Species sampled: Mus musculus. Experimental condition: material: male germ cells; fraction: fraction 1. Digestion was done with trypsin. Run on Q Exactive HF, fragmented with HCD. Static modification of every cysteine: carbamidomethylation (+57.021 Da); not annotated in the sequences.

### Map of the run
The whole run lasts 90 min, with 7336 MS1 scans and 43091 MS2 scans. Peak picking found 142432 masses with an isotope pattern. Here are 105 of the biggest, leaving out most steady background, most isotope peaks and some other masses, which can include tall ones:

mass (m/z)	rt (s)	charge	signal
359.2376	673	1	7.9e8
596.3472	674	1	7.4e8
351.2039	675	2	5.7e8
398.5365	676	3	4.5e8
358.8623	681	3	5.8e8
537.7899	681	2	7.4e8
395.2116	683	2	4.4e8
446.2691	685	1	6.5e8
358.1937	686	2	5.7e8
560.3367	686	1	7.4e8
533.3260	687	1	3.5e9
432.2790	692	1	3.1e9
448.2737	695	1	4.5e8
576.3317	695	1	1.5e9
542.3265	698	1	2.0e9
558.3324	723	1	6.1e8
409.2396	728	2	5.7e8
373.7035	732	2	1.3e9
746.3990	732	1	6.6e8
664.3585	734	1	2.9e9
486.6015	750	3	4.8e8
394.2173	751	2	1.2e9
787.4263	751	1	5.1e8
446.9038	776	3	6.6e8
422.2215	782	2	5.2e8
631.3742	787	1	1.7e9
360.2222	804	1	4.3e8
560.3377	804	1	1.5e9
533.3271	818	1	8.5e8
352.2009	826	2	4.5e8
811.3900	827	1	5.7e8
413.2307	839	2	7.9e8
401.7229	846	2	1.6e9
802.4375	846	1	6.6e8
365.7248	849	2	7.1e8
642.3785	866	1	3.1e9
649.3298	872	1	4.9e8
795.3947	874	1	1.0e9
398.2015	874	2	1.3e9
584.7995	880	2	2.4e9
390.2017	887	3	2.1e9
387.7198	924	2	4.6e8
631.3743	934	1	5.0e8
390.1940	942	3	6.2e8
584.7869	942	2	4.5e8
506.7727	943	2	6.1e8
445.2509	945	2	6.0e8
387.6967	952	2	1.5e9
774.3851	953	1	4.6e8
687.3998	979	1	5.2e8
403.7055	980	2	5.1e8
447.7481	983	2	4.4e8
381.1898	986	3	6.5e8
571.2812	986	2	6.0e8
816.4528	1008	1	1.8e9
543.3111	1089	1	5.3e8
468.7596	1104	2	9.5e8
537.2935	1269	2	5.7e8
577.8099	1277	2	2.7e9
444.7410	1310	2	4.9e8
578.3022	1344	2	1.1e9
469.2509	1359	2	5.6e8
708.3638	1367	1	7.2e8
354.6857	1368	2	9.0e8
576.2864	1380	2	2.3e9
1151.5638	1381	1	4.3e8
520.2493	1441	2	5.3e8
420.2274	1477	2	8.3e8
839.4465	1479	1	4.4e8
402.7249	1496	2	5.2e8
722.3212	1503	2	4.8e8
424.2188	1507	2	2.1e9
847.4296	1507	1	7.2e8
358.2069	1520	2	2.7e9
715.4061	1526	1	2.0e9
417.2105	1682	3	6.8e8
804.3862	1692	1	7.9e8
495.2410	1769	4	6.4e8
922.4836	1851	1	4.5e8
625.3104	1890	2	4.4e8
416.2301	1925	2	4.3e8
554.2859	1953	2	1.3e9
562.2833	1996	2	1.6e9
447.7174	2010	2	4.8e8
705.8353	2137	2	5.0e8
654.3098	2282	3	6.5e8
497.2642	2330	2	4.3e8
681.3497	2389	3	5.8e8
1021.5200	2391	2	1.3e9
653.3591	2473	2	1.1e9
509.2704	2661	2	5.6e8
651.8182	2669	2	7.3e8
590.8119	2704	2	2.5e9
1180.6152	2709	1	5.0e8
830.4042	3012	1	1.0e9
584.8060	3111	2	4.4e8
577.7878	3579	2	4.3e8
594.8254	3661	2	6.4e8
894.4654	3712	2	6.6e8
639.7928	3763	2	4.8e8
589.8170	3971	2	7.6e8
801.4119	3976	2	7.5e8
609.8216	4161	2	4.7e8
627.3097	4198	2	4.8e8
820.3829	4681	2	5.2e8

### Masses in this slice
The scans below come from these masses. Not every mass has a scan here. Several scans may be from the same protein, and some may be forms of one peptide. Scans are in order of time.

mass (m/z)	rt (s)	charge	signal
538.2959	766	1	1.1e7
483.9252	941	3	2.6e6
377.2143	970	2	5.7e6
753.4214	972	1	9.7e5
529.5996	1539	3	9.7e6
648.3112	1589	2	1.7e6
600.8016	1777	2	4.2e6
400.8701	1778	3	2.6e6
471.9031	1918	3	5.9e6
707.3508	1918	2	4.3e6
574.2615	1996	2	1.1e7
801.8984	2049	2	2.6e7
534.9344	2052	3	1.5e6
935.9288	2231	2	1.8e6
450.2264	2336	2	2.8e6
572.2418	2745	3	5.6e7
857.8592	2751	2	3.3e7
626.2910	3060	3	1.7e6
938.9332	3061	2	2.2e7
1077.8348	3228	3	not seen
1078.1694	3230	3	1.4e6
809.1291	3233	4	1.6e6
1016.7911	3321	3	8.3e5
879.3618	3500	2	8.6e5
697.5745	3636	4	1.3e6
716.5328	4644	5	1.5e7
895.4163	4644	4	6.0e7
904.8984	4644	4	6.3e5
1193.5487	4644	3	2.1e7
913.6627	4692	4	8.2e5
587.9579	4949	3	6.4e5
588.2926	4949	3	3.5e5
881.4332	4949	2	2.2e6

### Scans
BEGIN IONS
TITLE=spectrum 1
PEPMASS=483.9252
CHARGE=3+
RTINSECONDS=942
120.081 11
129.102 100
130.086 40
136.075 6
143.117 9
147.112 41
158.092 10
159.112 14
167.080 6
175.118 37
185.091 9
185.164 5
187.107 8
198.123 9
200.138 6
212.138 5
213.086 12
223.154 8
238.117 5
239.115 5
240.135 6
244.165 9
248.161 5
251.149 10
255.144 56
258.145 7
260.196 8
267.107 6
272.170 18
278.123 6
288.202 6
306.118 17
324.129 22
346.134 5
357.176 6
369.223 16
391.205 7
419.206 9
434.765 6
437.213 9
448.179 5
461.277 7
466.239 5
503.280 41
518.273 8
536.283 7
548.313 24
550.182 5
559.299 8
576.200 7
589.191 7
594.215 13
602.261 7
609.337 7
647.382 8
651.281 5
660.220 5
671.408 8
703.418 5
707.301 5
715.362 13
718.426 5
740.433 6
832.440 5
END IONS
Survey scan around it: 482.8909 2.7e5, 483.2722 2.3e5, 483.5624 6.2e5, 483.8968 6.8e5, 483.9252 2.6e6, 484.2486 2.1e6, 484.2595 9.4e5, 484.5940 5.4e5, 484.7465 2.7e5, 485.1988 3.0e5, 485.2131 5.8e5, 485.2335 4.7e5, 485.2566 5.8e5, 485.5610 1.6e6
Best match: EGHLVAKPDPSATK, very strong, 99%
Annotated peaks:
147.112	y1
248.161	y2
503.280	y5
715.362	y7
324.129	b3
437.213	b4
536.283	b5
129.102	y1-H2O
130.086	y1-NH3
306.118	b3-H2O
419.206	b4-H2O
518.273	b5-H2O
357.176	internal PSAT

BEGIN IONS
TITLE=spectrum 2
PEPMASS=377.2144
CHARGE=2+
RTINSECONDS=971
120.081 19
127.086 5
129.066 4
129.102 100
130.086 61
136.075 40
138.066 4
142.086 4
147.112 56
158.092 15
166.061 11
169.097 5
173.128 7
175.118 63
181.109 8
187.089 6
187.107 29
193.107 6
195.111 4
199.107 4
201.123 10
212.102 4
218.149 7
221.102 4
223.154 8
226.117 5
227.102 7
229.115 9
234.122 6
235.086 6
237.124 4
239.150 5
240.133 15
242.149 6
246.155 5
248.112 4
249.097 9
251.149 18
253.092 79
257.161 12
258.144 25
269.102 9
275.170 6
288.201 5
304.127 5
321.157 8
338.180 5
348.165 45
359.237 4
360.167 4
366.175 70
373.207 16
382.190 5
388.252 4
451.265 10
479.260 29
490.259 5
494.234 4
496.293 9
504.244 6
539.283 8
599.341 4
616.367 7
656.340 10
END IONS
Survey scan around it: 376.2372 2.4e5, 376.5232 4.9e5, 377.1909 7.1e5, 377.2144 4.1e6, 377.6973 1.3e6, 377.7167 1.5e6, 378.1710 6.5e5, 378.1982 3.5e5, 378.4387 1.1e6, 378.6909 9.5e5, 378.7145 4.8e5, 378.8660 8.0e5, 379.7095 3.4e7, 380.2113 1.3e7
Best match: GPPNIAGK, strong, 95%
Annotated peaks:
147.112	y1
275.170	y3
388.252	y4
599.341	y6
366.175	b4
479.260	b5
129.102	y1-H2O
130.086	y1-NH3
187.107	y2-NH3
257.161	y3-H2O
258.144	y3-NH3
234.122	b3-H2O
348.165	b4-H2O
127.086	a2
338.180	a4
451.265	a5
242.149	internal IAG

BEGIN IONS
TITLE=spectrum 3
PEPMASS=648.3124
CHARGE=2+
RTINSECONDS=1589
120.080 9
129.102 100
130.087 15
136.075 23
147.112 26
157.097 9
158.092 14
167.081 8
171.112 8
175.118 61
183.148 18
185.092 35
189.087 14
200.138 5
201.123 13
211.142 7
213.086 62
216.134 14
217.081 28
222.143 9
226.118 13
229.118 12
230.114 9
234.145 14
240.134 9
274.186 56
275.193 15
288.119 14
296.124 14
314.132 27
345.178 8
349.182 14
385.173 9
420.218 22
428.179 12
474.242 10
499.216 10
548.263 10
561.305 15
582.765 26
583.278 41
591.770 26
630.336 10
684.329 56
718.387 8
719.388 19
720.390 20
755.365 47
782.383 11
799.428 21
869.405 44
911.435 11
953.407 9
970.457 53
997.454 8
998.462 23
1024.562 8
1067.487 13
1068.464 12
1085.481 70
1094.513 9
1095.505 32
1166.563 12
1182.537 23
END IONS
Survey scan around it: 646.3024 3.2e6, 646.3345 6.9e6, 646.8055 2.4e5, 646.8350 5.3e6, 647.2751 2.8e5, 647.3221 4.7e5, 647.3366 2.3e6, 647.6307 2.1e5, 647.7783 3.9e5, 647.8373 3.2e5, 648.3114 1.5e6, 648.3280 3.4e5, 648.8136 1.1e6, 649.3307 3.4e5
Best match: LPDTNATYASSR, very strong, 99%
Annotated peaks:
175.118	y1
349.182	y3
420.218	y4
583.278	y5
684.329	y6
755.365	y7
869.405	y8
970.457	y9
1085.481	y10
1182.537	y11
591.770	y11^2
211.142	b2
158.092	y1-NH3
1068.464	y10-NH3
582.765	y11-H2O^2
183.148	a2
185.092	internal PD-CO
189.087	internal DT-CO
213.086	internal PD
217.081	internal DT
296.124	internal PDT-H2O
314.132	internal PDT
428.179	internal PDTN
499.216	internal PDTNA
136.075	immonium Y

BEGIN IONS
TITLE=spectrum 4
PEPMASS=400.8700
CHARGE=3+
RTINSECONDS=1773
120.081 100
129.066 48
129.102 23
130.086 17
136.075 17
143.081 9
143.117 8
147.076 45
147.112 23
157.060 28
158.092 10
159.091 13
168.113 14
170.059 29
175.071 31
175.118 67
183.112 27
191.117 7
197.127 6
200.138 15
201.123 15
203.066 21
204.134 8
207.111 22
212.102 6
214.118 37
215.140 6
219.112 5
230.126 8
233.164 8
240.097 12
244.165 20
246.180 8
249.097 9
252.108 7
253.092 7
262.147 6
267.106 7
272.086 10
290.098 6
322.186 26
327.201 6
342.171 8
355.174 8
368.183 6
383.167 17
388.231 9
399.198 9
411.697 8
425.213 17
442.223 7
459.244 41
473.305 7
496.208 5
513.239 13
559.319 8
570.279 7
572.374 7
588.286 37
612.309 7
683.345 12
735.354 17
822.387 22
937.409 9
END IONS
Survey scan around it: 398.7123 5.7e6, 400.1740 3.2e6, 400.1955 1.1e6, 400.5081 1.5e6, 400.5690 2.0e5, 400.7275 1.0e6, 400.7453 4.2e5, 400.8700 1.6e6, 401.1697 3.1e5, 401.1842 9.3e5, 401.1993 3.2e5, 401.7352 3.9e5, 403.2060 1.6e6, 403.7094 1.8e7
Best match: EQLFAVNHDK, very strong, 99%
Annotated peaks:
147.112	y1
399.198	y3
513.239	y4
612.309	y5
683.345	y6
129.102	y1-H2O
130.086	y1-NH3
496.208	y4-NH3
240.097	b2-H2O
120.081	immonium F
Looks chimeric with: SSSDSFEHFR, 3+, precursor 400.17. Ions: b2 175.071, y1 175.118, y2 322.186, y3 459.244, y4 588.286, y5 735.354, y6 822.387, y7 937.409

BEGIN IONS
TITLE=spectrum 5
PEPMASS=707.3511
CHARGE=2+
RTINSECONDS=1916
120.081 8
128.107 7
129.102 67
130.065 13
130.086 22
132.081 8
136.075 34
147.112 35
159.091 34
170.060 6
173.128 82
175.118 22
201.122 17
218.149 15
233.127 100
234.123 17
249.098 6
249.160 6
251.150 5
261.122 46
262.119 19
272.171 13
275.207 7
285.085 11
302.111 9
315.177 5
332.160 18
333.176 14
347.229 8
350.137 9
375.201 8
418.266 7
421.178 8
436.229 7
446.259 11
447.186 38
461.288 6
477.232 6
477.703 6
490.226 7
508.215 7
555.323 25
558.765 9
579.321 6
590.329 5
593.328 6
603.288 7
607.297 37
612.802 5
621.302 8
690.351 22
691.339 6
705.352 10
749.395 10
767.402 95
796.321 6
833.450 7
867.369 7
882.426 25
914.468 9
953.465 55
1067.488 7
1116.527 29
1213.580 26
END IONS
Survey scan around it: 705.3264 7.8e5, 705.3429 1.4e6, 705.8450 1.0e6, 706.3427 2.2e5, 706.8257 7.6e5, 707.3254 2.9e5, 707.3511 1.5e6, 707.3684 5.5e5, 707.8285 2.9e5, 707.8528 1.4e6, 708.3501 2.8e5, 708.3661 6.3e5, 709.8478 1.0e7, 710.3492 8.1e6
Best match: TVPYADPDHASLK, very strong, 99%
Annotated peaks:
147.112	y1
347.229	y3
418.266	y4
555.323	y5
767.402	y7
882.426	y8
953.465	y9
477.232	y9^2
1116.527	y10
558.765	y10^2
1213.580	y11
607.297	y11^2
201.122	b2
1067.488	b10
129.102	y1-H2O
130.086	y1-NH3
749.395	y7-H2O
375.201	y7-H2O^2
173.128	a2
233.127	internal PY-CO
261.122	internal PY
332.160	internal PYA
421.178	internal PDHA
447.186	internal PYAD
508.215	internal PDHAS
136.075	immonium Y

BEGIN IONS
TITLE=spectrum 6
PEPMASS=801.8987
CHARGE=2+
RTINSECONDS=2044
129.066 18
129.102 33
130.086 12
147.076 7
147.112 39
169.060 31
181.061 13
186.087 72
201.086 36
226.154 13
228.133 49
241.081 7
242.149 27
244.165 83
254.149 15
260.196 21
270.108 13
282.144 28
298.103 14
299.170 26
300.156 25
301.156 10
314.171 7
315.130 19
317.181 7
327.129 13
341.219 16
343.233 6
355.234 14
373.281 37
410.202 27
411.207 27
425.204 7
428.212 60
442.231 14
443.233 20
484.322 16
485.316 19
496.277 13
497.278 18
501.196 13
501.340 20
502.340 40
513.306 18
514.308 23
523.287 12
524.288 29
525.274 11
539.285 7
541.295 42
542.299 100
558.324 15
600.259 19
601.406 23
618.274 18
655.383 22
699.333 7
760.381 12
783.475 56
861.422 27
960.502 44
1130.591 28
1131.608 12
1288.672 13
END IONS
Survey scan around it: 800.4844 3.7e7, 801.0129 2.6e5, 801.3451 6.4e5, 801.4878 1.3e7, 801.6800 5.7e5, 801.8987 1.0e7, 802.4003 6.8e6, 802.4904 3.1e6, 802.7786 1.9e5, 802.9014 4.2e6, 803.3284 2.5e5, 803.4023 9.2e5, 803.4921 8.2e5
Best match: GQESAGIVTSDGSAVPK, very strong, 99%
Annotated peaks:
147.112	y1
244.165	y2
343.233	y3
558.324	y6
760.381	y8
861.422	y9
960.502	y10
1130.591	y12
1288.672	y14
186.087	b2
315.130	b3
129.102	y1-H2O
130.086	y1-NH3
226.154	y2-H2O
541.295	y6-NH3
169.060	b2-NH3
298.103	b3-NH3
242.149	internal AGI
341.219	internal AGIV

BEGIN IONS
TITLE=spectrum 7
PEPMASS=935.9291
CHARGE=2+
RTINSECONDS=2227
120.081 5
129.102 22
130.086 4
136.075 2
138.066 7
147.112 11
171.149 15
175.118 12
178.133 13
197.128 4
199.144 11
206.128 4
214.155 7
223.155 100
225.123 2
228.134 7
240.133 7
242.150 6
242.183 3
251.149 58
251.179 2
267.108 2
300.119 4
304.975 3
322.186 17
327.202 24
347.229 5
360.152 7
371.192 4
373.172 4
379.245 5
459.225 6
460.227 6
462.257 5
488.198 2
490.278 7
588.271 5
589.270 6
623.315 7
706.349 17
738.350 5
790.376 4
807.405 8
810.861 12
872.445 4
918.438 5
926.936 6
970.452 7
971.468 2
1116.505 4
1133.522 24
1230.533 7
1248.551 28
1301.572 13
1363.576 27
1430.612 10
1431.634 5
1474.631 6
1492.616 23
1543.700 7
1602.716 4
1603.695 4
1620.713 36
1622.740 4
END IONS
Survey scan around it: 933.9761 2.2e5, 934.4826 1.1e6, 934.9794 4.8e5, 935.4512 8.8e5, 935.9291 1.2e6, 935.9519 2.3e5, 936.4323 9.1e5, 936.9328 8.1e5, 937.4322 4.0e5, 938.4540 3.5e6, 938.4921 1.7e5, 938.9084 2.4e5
Best match: HIKEN(deam)DYYTPTGEFR, very strong, 99%
Annotated peaks:
175.118	y1
322.186	y2
706.349	y6
807.405	y7
970.452	y8
1133.522	y9
1248.551	y10
1363.576	y11
1492.616	y12
1620.713	y13
810.861	y13^2
251.149	b2
379.245	b3
623.315	b5
790.376	y7-NH3
1116.505	y9-NH3
1230.533	y10-H2O
1602.716	y13-H2O
1603.695	y13-NH3
490.278	b4-H2O
223.155	a2
242.183	internal IK
373.172	internal KEN(deam)
488.198	internal KEN(deam)D
120.081	immonium F
136.075	immonium Y

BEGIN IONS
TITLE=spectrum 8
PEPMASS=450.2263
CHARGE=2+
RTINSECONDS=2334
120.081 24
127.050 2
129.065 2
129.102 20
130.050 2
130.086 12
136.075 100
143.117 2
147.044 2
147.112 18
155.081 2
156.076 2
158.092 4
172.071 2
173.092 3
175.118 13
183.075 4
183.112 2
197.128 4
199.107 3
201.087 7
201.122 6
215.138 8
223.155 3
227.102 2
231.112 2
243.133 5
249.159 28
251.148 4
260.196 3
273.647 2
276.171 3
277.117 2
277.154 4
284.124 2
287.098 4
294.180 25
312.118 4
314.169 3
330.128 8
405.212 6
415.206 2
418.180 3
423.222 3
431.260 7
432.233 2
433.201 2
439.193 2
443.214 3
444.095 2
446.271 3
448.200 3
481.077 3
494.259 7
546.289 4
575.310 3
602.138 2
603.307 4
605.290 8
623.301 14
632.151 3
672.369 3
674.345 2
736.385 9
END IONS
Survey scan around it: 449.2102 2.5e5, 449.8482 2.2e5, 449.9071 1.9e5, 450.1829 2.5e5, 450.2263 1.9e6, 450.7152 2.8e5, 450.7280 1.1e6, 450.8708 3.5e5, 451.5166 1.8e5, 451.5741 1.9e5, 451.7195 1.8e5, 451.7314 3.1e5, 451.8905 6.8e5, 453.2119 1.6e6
Best match: YLEAEFK, very strong, 99%
Annotated peaks:
147.112	y1
294.180	y2
423.222	y3
494.259	y4
623.301	y5
736.385	y6
277.154	b2
129.102	y1-H2O
130.086	y1-NH3
276.171	y2-H2O
405.212	y3-H2O
605.290	y5-H2O
249.159	a2
173.092	internal EA-CO
183.075	internal EA-H2O
201.087	internal EA
215.138	internal LE-CO
243.133	internal LE
277.117	internal EF
312.118	internal EAE-H2O
314.169	internal LEA
330.128	internal EAE
443.214	internal LEAE
120.081	immonium F
136.075	immonium Y

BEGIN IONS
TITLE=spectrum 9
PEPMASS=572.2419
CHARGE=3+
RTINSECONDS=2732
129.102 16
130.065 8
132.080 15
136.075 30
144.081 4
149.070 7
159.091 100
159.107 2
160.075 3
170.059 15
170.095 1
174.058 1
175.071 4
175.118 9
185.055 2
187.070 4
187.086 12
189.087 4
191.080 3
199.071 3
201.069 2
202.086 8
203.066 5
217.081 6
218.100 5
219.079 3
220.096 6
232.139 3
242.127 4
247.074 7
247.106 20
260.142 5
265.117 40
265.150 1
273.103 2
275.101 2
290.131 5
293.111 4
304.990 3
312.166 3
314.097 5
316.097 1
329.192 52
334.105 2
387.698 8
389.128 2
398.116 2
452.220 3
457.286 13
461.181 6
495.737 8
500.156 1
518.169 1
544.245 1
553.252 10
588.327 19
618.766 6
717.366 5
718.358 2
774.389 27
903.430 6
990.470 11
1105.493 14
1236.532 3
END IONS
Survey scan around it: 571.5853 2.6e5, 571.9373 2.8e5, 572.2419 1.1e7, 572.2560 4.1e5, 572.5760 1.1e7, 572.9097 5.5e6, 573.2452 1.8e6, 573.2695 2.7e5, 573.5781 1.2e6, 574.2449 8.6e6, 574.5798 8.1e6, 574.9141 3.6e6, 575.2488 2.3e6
Best match: EYWMDSEGEMKPGR, very strong, 99%
Annotated peaks:
175.118	y1
232.139	y2
329.192	y3
457.286	y4
588.327	y5
717.366	y6
774.389	y7
387.698	y7^2
903.430	y8
452.220	y8^2
990.470	y9
495.737	y9^2
1105.493	y10
553.252	y10^2
1236.532	y11
618.766	y11^2
293.111	b2
312.166	y3-NH3
544.245	y10-H2O^2
275.101	b2-H2O
461.181	b3-H2O
265.117	a2
175.071	internal DS-CO
185.055	internal DS-H2O
187.070	internal EG
189.087	internal SE-CO
199.071	internal SE-H2O
203.066	internal DS
217.081	internal SE
219.079	internal MD-CO
247.074	internal MD
260.142	internal MK
316.097	internal MDS-H2O
334.105	internal MDS
389.128	internal DSEG
136.075	immonium Y
159.091	immonium W

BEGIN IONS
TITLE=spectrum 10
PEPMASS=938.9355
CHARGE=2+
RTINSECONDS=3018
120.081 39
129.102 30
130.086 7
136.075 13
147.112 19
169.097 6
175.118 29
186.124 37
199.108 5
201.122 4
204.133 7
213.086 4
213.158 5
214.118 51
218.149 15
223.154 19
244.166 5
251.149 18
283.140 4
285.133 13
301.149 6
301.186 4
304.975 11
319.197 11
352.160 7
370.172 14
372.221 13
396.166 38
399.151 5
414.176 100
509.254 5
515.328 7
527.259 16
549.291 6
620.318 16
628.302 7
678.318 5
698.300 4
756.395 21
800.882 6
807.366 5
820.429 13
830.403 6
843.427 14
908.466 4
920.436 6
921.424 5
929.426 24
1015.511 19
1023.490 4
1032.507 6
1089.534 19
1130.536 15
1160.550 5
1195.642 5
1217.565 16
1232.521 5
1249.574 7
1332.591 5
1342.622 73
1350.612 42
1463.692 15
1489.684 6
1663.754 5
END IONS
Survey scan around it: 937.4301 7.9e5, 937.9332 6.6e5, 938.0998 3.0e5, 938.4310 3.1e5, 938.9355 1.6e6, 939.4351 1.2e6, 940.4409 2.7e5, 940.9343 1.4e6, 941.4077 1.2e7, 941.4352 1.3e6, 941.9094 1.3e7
Best match: EFHITCGPDSLATETAK, very strong, 99%
Annotated peaks:
147.112	y1
218.149	y2
319.197	y3
549.291	y5
620.318	y6
820.429	y8
1032.507	y10
1089.534	y11
1249.574	y12
1350.612	y13
1463.692	y14
800.882	y15^2
414.176	b3
527.259	b4
628.302	b5
129.102	y1-H2O
130.086	y1-NH3
201.122	y2-NH3
301.186	y3-H2O
1232.521	y12-NH3
1332.591	y13-H2O
396.166	b3-H2O
509.254	b4-H2O
213.086	internal PD
223.154	internal HI-CO
251.149	internal HI
285.133	internal FH
120.081	immonium F

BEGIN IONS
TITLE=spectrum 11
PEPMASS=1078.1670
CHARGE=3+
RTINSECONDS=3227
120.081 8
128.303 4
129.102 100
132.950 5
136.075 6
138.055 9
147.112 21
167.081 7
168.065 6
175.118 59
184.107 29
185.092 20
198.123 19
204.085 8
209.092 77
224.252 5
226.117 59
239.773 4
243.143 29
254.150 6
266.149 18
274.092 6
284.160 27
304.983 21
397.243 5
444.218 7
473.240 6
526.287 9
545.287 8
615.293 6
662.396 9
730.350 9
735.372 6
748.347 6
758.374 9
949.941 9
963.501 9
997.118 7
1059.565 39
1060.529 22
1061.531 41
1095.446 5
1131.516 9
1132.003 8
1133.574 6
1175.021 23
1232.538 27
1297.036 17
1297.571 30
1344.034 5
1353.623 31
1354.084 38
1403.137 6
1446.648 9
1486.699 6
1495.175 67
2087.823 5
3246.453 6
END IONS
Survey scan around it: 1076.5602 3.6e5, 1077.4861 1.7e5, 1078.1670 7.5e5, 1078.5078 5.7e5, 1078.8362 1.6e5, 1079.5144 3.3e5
Best match: NKPSVLEDSSFEGAEGDRPEVTESINPGDR picked at isotope +1, strong, 90%
Annotated peaks:
175.118	y1
444.218	y4
758.374	y7
735.372	y13^2
949.941	y18^2
1131.516	y21^2
1175.021	y22^2
1232.538	y23^2
1353.623	y25^2
1403.137	y26^2
1446.648	y27^2
1495.175	y28^2
997.118	y28^3
243.143	b2
526.287	b5
226.117	b2-NH3
266.149	internal PSV-H2O
284.160	internal PSV
397.243	internal PSVL
120.081	immonium F

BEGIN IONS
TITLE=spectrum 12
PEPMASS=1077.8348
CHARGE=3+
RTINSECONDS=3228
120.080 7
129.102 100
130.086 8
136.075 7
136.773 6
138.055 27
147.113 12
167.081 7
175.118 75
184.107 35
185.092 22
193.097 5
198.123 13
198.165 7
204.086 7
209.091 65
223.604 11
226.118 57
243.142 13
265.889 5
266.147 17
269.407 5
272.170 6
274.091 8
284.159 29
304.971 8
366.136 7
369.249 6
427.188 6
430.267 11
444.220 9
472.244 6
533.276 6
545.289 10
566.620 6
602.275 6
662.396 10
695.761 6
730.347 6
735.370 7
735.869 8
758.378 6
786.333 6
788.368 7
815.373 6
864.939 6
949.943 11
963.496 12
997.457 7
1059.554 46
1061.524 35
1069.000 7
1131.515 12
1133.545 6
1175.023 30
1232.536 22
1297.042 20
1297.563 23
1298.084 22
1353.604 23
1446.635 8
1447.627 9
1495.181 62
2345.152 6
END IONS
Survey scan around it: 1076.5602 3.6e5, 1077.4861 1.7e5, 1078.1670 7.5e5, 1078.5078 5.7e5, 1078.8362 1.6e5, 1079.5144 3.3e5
Best match: NKPSVLEDSSFEGAEGDRPEVTESINPGDR, strong, 90%
Annotated peaks:
175.118	y1
444.220	y4
758.378	y7
735.370	y13^2
949.943	y18^2
1131.515	y21^2
1175.023	y22^2
1232.536	y23^2
1297.042	y24^2
1353.604	y25^2
1446.635	y27^2
1495.181	y28^2
243.142	b2
427.188	y4-NH3
226.118	b2-NH3
815.373	b16-H2O^2
266.147	internal PSV-H2O
284.159	internal PSV
120.080	immonium F
735.869	y13^2 iso1

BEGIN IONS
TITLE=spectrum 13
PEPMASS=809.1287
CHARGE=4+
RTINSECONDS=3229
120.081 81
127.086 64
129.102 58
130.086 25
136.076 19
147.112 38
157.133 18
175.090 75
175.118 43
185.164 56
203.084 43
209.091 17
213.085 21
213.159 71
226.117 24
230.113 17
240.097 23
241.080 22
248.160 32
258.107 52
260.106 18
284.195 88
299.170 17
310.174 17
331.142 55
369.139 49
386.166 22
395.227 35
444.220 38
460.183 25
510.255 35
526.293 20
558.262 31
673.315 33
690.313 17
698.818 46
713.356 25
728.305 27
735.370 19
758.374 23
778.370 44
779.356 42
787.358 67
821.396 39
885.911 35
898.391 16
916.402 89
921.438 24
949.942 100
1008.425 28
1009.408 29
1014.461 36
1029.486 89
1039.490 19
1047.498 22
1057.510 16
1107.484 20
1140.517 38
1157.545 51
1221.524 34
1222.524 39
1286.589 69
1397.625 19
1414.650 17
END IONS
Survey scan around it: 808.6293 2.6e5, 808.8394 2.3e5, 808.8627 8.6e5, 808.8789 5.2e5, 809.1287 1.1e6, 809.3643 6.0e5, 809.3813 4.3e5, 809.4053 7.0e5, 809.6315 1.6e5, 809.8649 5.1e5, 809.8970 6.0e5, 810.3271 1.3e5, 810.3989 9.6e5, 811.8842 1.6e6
Best match: NKPSVLEDSSFEGAEGDRPEVTESINPGDR picked at isotope +2, strong, 90%
Annotated peaks:
175.118	y1
444.220	y4
558.262	y5
758.374	y7
735.370	y13^2
821.396	y15^2
885.911	y16^2
921.438	y17^2
949.942	y18^2
1014.461	y19^2
526.293	b5
1057.510	b10
226.117	b2-NH3
1039.490	b10-H2O
787.358	b15-NH3^2
240.097	internal EGA-H2O
258.107	internal EGA
120.081	immonium F

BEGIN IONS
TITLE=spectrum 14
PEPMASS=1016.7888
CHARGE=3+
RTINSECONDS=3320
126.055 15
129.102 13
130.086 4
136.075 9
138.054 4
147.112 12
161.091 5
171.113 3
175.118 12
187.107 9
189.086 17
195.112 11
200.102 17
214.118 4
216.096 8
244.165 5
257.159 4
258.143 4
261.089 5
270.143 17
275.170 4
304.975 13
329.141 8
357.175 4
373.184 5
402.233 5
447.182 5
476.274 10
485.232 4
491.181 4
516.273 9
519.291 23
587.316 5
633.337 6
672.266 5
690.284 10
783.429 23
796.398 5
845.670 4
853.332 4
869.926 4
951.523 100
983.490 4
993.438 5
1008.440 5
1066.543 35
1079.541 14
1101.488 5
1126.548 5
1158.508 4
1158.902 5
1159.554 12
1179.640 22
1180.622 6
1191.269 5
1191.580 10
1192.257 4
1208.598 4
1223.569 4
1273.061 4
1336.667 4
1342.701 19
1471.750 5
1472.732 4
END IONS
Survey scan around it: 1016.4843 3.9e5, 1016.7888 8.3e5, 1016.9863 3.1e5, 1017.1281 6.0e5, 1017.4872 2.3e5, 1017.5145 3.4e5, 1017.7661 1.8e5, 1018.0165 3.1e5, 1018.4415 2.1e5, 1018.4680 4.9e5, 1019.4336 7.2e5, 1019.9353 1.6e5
Best match: TSVSQTEISEEDMHHEQPSVYNPFQK picked at isotope +1, strong, 90%
Annotated peaks:
147.112	y1
275.170	y2
519.291	y4
633.337	y5
796.398	y6
1079.541	y9
993.438	y16^2
1101.488	y18^2
1273.061	y21^2
189.086	b2
129.102	y1-H2O
130.086	y1-NH3
257.159	y2-H2O
258.143	y2-NH3
270.143	b3-H2O
357.175	b4-H2O
485.232	b5-H2O
161.091	a2
373.184	internal PFQ
136.075	immonium Y

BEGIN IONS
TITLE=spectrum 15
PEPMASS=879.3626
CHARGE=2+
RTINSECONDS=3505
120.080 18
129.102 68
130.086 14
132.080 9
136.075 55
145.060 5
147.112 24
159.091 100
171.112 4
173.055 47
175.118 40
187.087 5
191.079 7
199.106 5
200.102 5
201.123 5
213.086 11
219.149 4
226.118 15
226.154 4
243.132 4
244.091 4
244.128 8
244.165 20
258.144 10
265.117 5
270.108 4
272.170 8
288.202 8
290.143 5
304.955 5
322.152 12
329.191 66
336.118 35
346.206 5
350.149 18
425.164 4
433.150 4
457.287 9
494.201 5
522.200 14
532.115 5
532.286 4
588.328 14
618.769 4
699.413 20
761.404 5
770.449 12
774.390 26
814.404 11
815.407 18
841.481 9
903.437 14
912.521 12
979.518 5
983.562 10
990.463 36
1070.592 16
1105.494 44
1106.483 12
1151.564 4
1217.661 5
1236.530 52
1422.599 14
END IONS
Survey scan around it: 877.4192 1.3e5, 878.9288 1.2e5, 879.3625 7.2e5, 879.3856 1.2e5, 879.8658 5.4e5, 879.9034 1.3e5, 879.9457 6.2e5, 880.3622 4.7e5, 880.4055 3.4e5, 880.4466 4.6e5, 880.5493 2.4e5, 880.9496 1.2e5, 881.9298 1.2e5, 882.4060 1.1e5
Relative to scan 9, this peptide measures about 43.01 Da heavier. Recurring here: that scan's y4, y5, y7, y8, y9, y10, y11 and y11^2. Moved by the same mass: scan 9's b2 to 336.118.
Best match: (carb)-EYWMDSEGEMKPGR, strong, 90%
Annotated peaks:
175.118	y1
329.191	y3
457.287	y4
588.328	y5
774.390	y7
903.437	y8
990.463	y9
1105.494	y10
1236.530	y11
618.769	y11^2
1422.599	y12
173.055	b1
336.118	b2
522.200	b3
145.060	a1
494.201	a3
226.154	internal KP
322.152	internal YW-CO
350.149	internal YW
433.150	internal WMD
136.075	immonium Y
159.091	immonium W

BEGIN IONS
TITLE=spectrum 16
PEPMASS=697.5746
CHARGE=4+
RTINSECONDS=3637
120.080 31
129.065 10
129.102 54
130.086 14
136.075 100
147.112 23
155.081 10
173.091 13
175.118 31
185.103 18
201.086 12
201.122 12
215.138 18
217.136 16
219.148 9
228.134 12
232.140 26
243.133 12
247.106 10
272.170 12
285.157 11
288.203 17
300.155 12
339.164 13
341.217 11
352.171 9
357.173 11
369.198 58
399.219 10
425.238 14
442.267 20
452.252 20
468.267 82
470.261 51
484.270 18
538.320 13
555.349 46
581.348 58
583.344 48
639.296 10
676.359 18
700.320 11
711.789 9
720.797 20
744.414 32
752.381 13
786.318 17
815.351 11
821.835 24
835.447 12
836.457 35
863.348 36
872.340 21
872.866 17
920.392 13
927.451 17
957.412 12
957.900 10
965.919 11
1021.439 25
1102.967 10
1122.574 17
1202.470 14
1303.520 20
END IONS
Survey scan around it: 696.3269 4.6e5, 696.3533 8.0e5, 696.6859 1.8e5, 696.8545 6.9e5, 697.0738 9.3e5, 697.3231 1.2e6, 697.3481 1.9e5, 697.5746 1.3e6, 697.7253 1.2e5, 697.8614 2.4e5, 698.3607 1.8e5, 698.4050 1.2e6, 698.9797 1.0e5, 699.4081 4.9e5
Best match: AEAREEEEEETHMATLGQYLVHGR picked at isotope +2, very strong, 99%
Annotated peaks:
175.118	y1
232.140	y2
369.198	y3
185.103	y3^2
468.267	y4
581.348	y5
744.414	y6
201.086	b2
815.351	b7
1202.470	b10
1303.520	b11
720.797	b12^2
786.318	b13^2
821.835	b14^2
957.412	b17^2
1021.439	b18^2
1102.967	b19^2
352.171	y3-NH3
711.789	b12-H2O^2
863.348	b15-H2O^2
920.392	b16-NH3^2
173.091	a2
215.138	internal TL
136.075	immonium Y

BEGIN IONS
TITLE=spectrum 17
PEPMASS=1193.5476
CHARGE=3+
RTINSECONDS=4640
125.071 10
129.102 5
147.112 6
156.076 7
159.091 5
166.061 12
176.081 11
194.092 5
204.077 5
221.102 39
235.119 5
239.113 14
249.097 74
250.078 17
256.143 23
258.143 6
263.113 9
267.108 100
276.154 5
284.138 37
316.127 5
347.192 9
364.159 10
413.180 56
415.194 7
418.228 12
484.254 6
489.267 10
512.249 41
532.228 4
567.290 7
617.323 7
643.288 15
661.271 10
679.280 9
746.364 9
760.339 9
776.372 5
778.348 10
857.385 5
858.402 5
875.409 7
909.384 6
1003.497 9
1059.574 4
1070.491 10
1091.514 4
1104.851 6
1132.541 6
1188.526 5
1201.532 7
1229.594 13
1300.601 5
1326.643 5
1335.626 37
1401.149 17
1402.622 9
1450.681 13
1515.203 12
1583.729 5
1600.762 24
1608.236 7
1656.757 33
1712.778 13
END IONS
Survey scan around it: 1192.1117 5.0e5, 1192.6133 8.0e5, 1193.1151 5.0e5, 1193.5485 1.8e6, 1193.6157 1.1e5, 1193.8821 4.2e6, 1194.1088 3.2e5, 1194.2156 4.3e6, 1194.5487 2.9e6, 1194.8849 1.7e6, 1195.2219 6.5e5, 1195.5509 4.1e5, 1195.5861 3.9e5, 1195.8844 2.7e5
Best match: EHPWEVMPDLYFYRDPEEIEKEEQAAAEK, very strong, 99%
Annotated peaks:
147.112	y1
276.154	y2
347.192	y3
418.228	y4
489.267	y5
617.323	y6
746.364	y7
875.409	y8
1003.497	y9
1132.541	y10
1600.762	y14
858.402	y15^2
1091.514	y18^2
1229.594	y20^2
1335.626	y22^2
1401.149	y23^2
1450.681	y24^2
1515.203	y25^2
1608.236	y26^2
1656.757	y27^2
1104.851	y27^3
267.108	b2
364.159	b3
679.280	b5
778.348	b6
909.384	b7
129.102	y1-H2O
258.143	y2-H2O
1583.729	y14-NH3
249.097	b2-H2O
532.228	b4-H2O
661.271	b5-H2O
760.339	b6-H2O
239.113	a2
235.119	internal HP
256.143	internal PW-CO
284.138	internal PW
316.127	internal WE
413.180	internal PWE
415.194	internal WEV
512.249	internal PWEV
643.288	internal PWEVM
159.091	immonium W

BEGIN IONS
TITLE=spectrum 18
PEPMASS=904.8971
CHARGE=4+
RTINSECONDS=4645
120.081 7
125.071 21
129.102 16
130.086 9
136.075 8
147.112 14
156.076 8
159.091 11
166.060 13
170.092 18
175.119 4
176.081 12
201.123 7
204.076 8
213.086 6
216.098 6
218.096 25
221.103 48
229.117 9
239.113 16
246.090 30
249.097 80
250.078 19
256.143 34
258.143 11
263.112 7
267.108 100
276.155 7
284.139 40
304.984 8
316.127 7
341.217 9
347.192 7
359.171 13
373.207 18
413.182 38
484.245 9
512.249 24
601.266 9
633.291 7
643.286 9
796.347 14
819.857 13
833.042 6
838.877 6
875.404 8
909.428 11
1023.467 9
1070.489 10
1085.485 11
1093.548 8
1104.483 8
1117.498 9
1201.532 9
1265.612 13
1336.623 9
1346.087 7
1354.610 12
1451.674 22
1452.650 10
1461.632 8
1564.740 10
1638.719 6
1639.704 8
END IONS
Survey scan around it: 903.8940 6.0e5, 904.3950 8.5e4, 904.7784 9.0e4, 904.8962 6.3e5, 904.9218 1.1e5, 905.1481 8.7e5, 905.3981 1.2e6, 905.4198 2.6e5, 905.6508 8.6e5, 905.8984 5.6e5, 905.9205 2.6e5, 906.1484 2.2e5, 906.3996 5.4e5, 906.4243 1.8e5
Best match: EHPWEVMPDLYFYRDPEEIEKEEQAAAEK, carrying a calcium ion in place of two protons (+37.947 Da) at an undetermined site, weak, 40%
Annotated peaks:
147.112	y1
276.155	y2
347.192	y3
875.404	y8
1638.719	y14
819.857	y14^2
1354.610	y22^2
1117.498	y27^3
267.108	b2
129.102	y1-H2O
130.086	y1-NH3
258.143	y2-H2O
633.291	y11-H2O^2
1346.087	y22-NH3^2
249.097	b2-H2O
239.113	a2
413.182	internal PWE
512.249	internal PWEV
643.286	internal PWEVM
120.081	immonium F
136.075	immonium Y
159.091	immonium W

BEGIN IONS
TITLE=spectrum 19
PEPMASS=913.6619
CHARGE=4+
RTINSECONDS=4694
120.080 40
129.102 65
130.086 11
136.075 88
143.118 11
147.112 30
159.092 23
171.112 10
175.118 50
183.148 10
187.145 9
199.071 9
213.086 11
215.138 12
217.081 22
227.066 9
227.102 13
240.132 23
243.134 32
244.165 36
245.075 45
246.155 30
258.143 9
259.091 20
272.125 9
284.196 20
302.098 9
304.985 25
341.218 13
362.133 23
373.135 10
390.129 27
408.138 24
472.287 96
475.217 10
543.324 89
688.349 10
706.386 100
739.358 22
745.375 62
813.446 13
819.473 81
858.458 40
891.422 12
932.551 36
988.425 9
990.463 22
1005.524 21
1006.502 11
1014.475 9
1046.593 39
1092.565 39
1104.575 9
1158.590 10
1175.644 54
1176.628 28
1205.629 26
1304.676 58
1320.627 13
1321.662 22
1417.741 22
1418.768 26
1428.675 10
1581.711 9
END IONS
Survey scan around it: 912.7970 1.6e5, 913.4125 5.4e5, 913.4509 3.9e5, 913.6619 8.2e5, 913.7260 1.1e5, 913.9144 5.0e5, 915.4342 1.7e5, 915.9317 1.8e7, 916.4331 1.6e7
Best match: ISEKPGASEDNEEEDEDEGLGVDLSFIGSHAFAR picked at isotope +2, strong, 85%
Annotated peaks:
175.118	y1
246.155	y2
688.349	y6
745.375	y7
858.458	y8
1005.524	y9
1092.565	y10
1205.629	y11
1014.475	b10
120.080	immonium F

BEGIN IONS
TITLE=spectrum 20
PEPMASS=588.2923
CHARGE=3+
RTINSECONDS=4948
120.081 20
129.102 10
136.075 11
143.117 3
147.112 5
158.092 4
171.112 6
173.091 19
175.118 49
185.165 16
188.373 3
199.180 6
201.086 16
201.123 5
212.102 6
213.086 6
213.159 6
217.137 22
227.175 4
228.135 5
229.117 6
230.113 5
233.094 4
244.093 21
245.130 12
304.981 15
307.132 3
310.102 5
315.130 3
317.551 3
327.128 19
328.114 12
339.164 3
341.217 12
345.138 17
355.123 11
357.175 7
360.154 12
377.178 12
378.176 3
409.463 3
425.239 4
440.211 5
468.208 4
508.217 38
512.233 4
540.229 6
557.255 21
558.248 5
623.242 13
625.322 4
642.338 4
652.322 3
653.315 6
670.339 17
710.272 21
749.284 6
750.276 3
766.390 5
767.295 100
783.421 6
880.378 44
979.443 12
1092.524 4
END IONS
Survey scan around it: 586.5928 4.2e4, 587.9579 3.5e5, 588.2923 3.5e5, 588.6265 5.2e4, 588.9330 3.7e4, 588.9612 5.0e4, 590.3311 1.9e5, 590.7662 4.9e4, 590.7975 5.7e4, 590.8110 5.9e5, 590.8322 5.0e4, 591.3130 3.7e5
Best match: AEENLLLVLGSDMSDR picked at isotope +1, very strong, 99%
Annotated peaks:
175.118	y1
377.178	y3
508.217	y4
623.242	y5
710.272	y6
767.295	y7
880.378	y8
979.443	y9
1092.524	y10
201.086	b2
557.255	b5
670.339	b6
783.421	b7
158.092	y1-NH3
360.154	y3-NH3
749.284	y7-H2O
750.276	y7-NH3
540.229	b5-NH3
652.322	b6-H2O
653.315	b6-NH3
766.390	b7-NH3
173.091	a2
642.338	a6
143.117	internal LG-CO
171.112	internal LG
185.165	internal LV-CO
199.180	internal LL-CO
213.159	internal LV
227.175	internal LL
228.135	internal NL
244.093	internal EN
339.164	internal ENL-H2O
341.217	internal NLL
357.175	internal ENL

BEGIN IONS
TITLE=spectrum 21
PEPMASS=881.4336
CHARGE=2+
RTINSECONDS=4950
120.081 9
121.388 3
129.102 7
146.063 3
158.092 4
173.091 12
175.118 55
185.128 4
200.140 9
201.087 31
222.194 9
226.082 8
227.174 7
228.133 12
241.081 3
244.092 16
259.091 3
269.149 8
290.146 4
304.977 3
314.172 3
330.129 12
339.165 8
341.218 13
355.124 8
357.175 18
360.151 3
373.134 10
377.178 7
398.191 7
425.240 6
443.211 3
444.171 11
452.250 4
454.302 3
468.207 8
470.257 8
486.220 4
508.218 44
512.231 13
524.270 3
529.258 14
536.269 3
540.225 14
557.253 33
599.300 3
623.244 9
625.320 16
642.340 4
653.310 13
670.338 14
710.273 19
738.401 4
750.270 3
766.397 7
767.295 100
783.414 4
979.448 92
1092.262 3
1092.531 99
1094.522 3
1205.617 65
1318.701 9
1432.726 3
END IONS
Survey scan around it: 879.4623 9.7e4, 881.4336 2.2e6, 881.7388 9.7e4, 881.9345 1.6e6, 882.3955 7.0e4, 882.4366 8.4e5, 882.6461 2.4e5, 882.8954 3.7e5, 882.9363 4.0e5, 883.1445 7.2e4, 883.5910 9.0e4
Best match: AEENLLLVLGSDMSDR, very strong, 99%
Annotated peaks:
175.118	y1
290.146	y2
377.178	y3
508.218	y4
623.244	y5
710.273	y6
767.295	y7
979.448	y9
1092.531	y10
1205.617	y11
1318.701	y12
201.087	b2
330.129	b3
444.171	b4
557.253	b5
670.338	b6
158.092	y1-NH3
360.151	y3-NH3
750.270	y7-NH3
540.225	b5-NH3
653.310	b6-NH3
766.397	b7-NH3
173.091	a2
529.258	a5
642.340	a6
200.140	internal NL-CO
226.082	internal EN-H2O
227.174	internal LL
228.133	internal NL
241.081	internal EE-H2O
244.092	internal EN
259.091	internal EE
339.165	internal ENL-H2O
341.218	internal NLL
355.124	internal EEN-H2O
357.175	internal ENL
373.134	internal EEN
454.302	internal NLLL
470.257	internal ENLL
486.220	internal EENL

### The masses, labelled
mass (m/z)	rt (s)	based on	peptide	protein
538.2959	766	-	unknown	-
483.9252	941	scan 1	EGHLVAKPDPSATK	Lyst
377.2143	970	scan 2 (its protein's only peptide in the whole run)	GPPNIAGK	Rp1 (rests on one peptide)
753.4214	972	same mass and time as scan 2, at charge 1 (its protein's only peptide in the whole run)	GPPNIAGK	Rp1 (rests on one peptide)
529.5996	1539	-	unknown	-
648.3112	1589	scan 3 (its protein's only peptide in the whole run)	LPDTNATYASSR	Fam135a (rests on one peptide)
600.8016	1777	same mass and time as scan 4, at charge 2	EQLFAVNHDK	Pitrm1
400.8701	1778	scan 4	EQLFAVNHDK	Pitrm1
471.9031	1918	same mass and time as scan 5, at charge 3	TVPYADPDHASLK	Pitrm1
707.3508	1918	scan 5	TVPYADPDHASLK	Pitrm1
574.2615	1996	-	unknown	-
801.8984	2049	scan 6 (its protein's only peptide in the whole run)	GQESAGIVTSDGSAVPK	Ppat (rests on one peptide)
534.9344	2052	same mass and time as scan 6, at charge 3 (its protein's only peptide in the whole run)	GQESAGIVTSDGSAVPK	Ppat (rests on one peptide)
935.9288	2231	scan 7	HIKEN(deam)DYYTPTGEFR	Stt3a
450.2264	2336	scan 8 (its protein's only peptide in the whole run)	YLEAEFK	Smg5 (rests on one peptide)
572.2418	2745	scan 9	EYWMDSEGEMKPGR	Sub1
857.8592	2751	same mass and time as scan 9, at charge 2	EYWMDSEGEMKPGR	Sub1
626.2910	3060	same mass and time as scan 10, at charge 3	EFHITCGPDSLATETAK	Pitrm1
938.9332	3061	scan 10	EFHITCGPDSLATETAK	Pitrm1
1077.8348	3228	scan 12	NKPSVLEDSSFEGAEGDRPEVTESINPGDR	Lyst
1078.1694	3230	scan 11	NKPSVLEDSSFEGAEGDRPEVTESINPGDR picked at isotope +1	Lyst
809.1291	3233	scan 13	NKPSVLEDSSFEGAEGDRPEVTESINPGDR picked at isotope +2	Lyst
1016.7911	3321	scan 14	TSVSQTEISEEDMHHEQPSVYNPFQK picked at isotope +1	Lyst
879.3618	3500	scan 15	(carb)-EYWMDSEGEMKPGR	Sub1
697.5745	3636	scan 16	AEAREEEEEETHMATLGQYLVHGR picked at isotope +2	Lyst
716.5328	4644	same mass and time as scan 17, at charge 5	EHPWEVMPDLYFYRDPEEIEKEEQAAAEK	Rpsa
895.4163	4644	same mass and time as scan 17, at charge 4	EHPWEVMPDLYFYRDPEEIEKEEQAAAEK	Rpsa
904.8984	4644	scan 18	EHPWEVMPDLYFYRDPEEIEKEEQAAAEK with a calcium ion in place of two protons (+37.947 Da); the site is not settled (only a guess)	Rpsa, if the peptide is right
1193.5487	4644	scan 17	EHPWEVMPDLYFYRDPEEIEKEEQAAAEK	Rpsa
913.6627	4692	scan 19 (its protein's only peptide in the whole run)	ISEKPGASEDNEEEDEDEGLGVDLSFIGSHAFAR picked at isotope +2	Gdap2 (rests on one peptide)
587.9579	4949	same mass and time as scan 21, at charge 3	AEENLLLVLGSDMSDR	Cog4
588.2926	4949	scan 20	AEENLLLVLGSDMSDR picked at isotope +1	Cog4
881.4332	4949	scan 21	AEENLLLVLGSDMSDR	Cog4

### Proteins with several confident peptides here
- Scans 1, 11, 12, 13, 14 and 16: 4 peptides of Lysosomal-trafficking regulator (Lyst, P97412). These scans cover residues 27-50, 198-211, 1495-1524 and 2665-2690 of its 3788 residues.
- Scans 4, 5 and 10: 3 peptides of Presequence protease, mitochondrial (Pitrm1, Q8K411). These scans cover residues 308-324, 871-883 and 990-999 of its 1036 residues.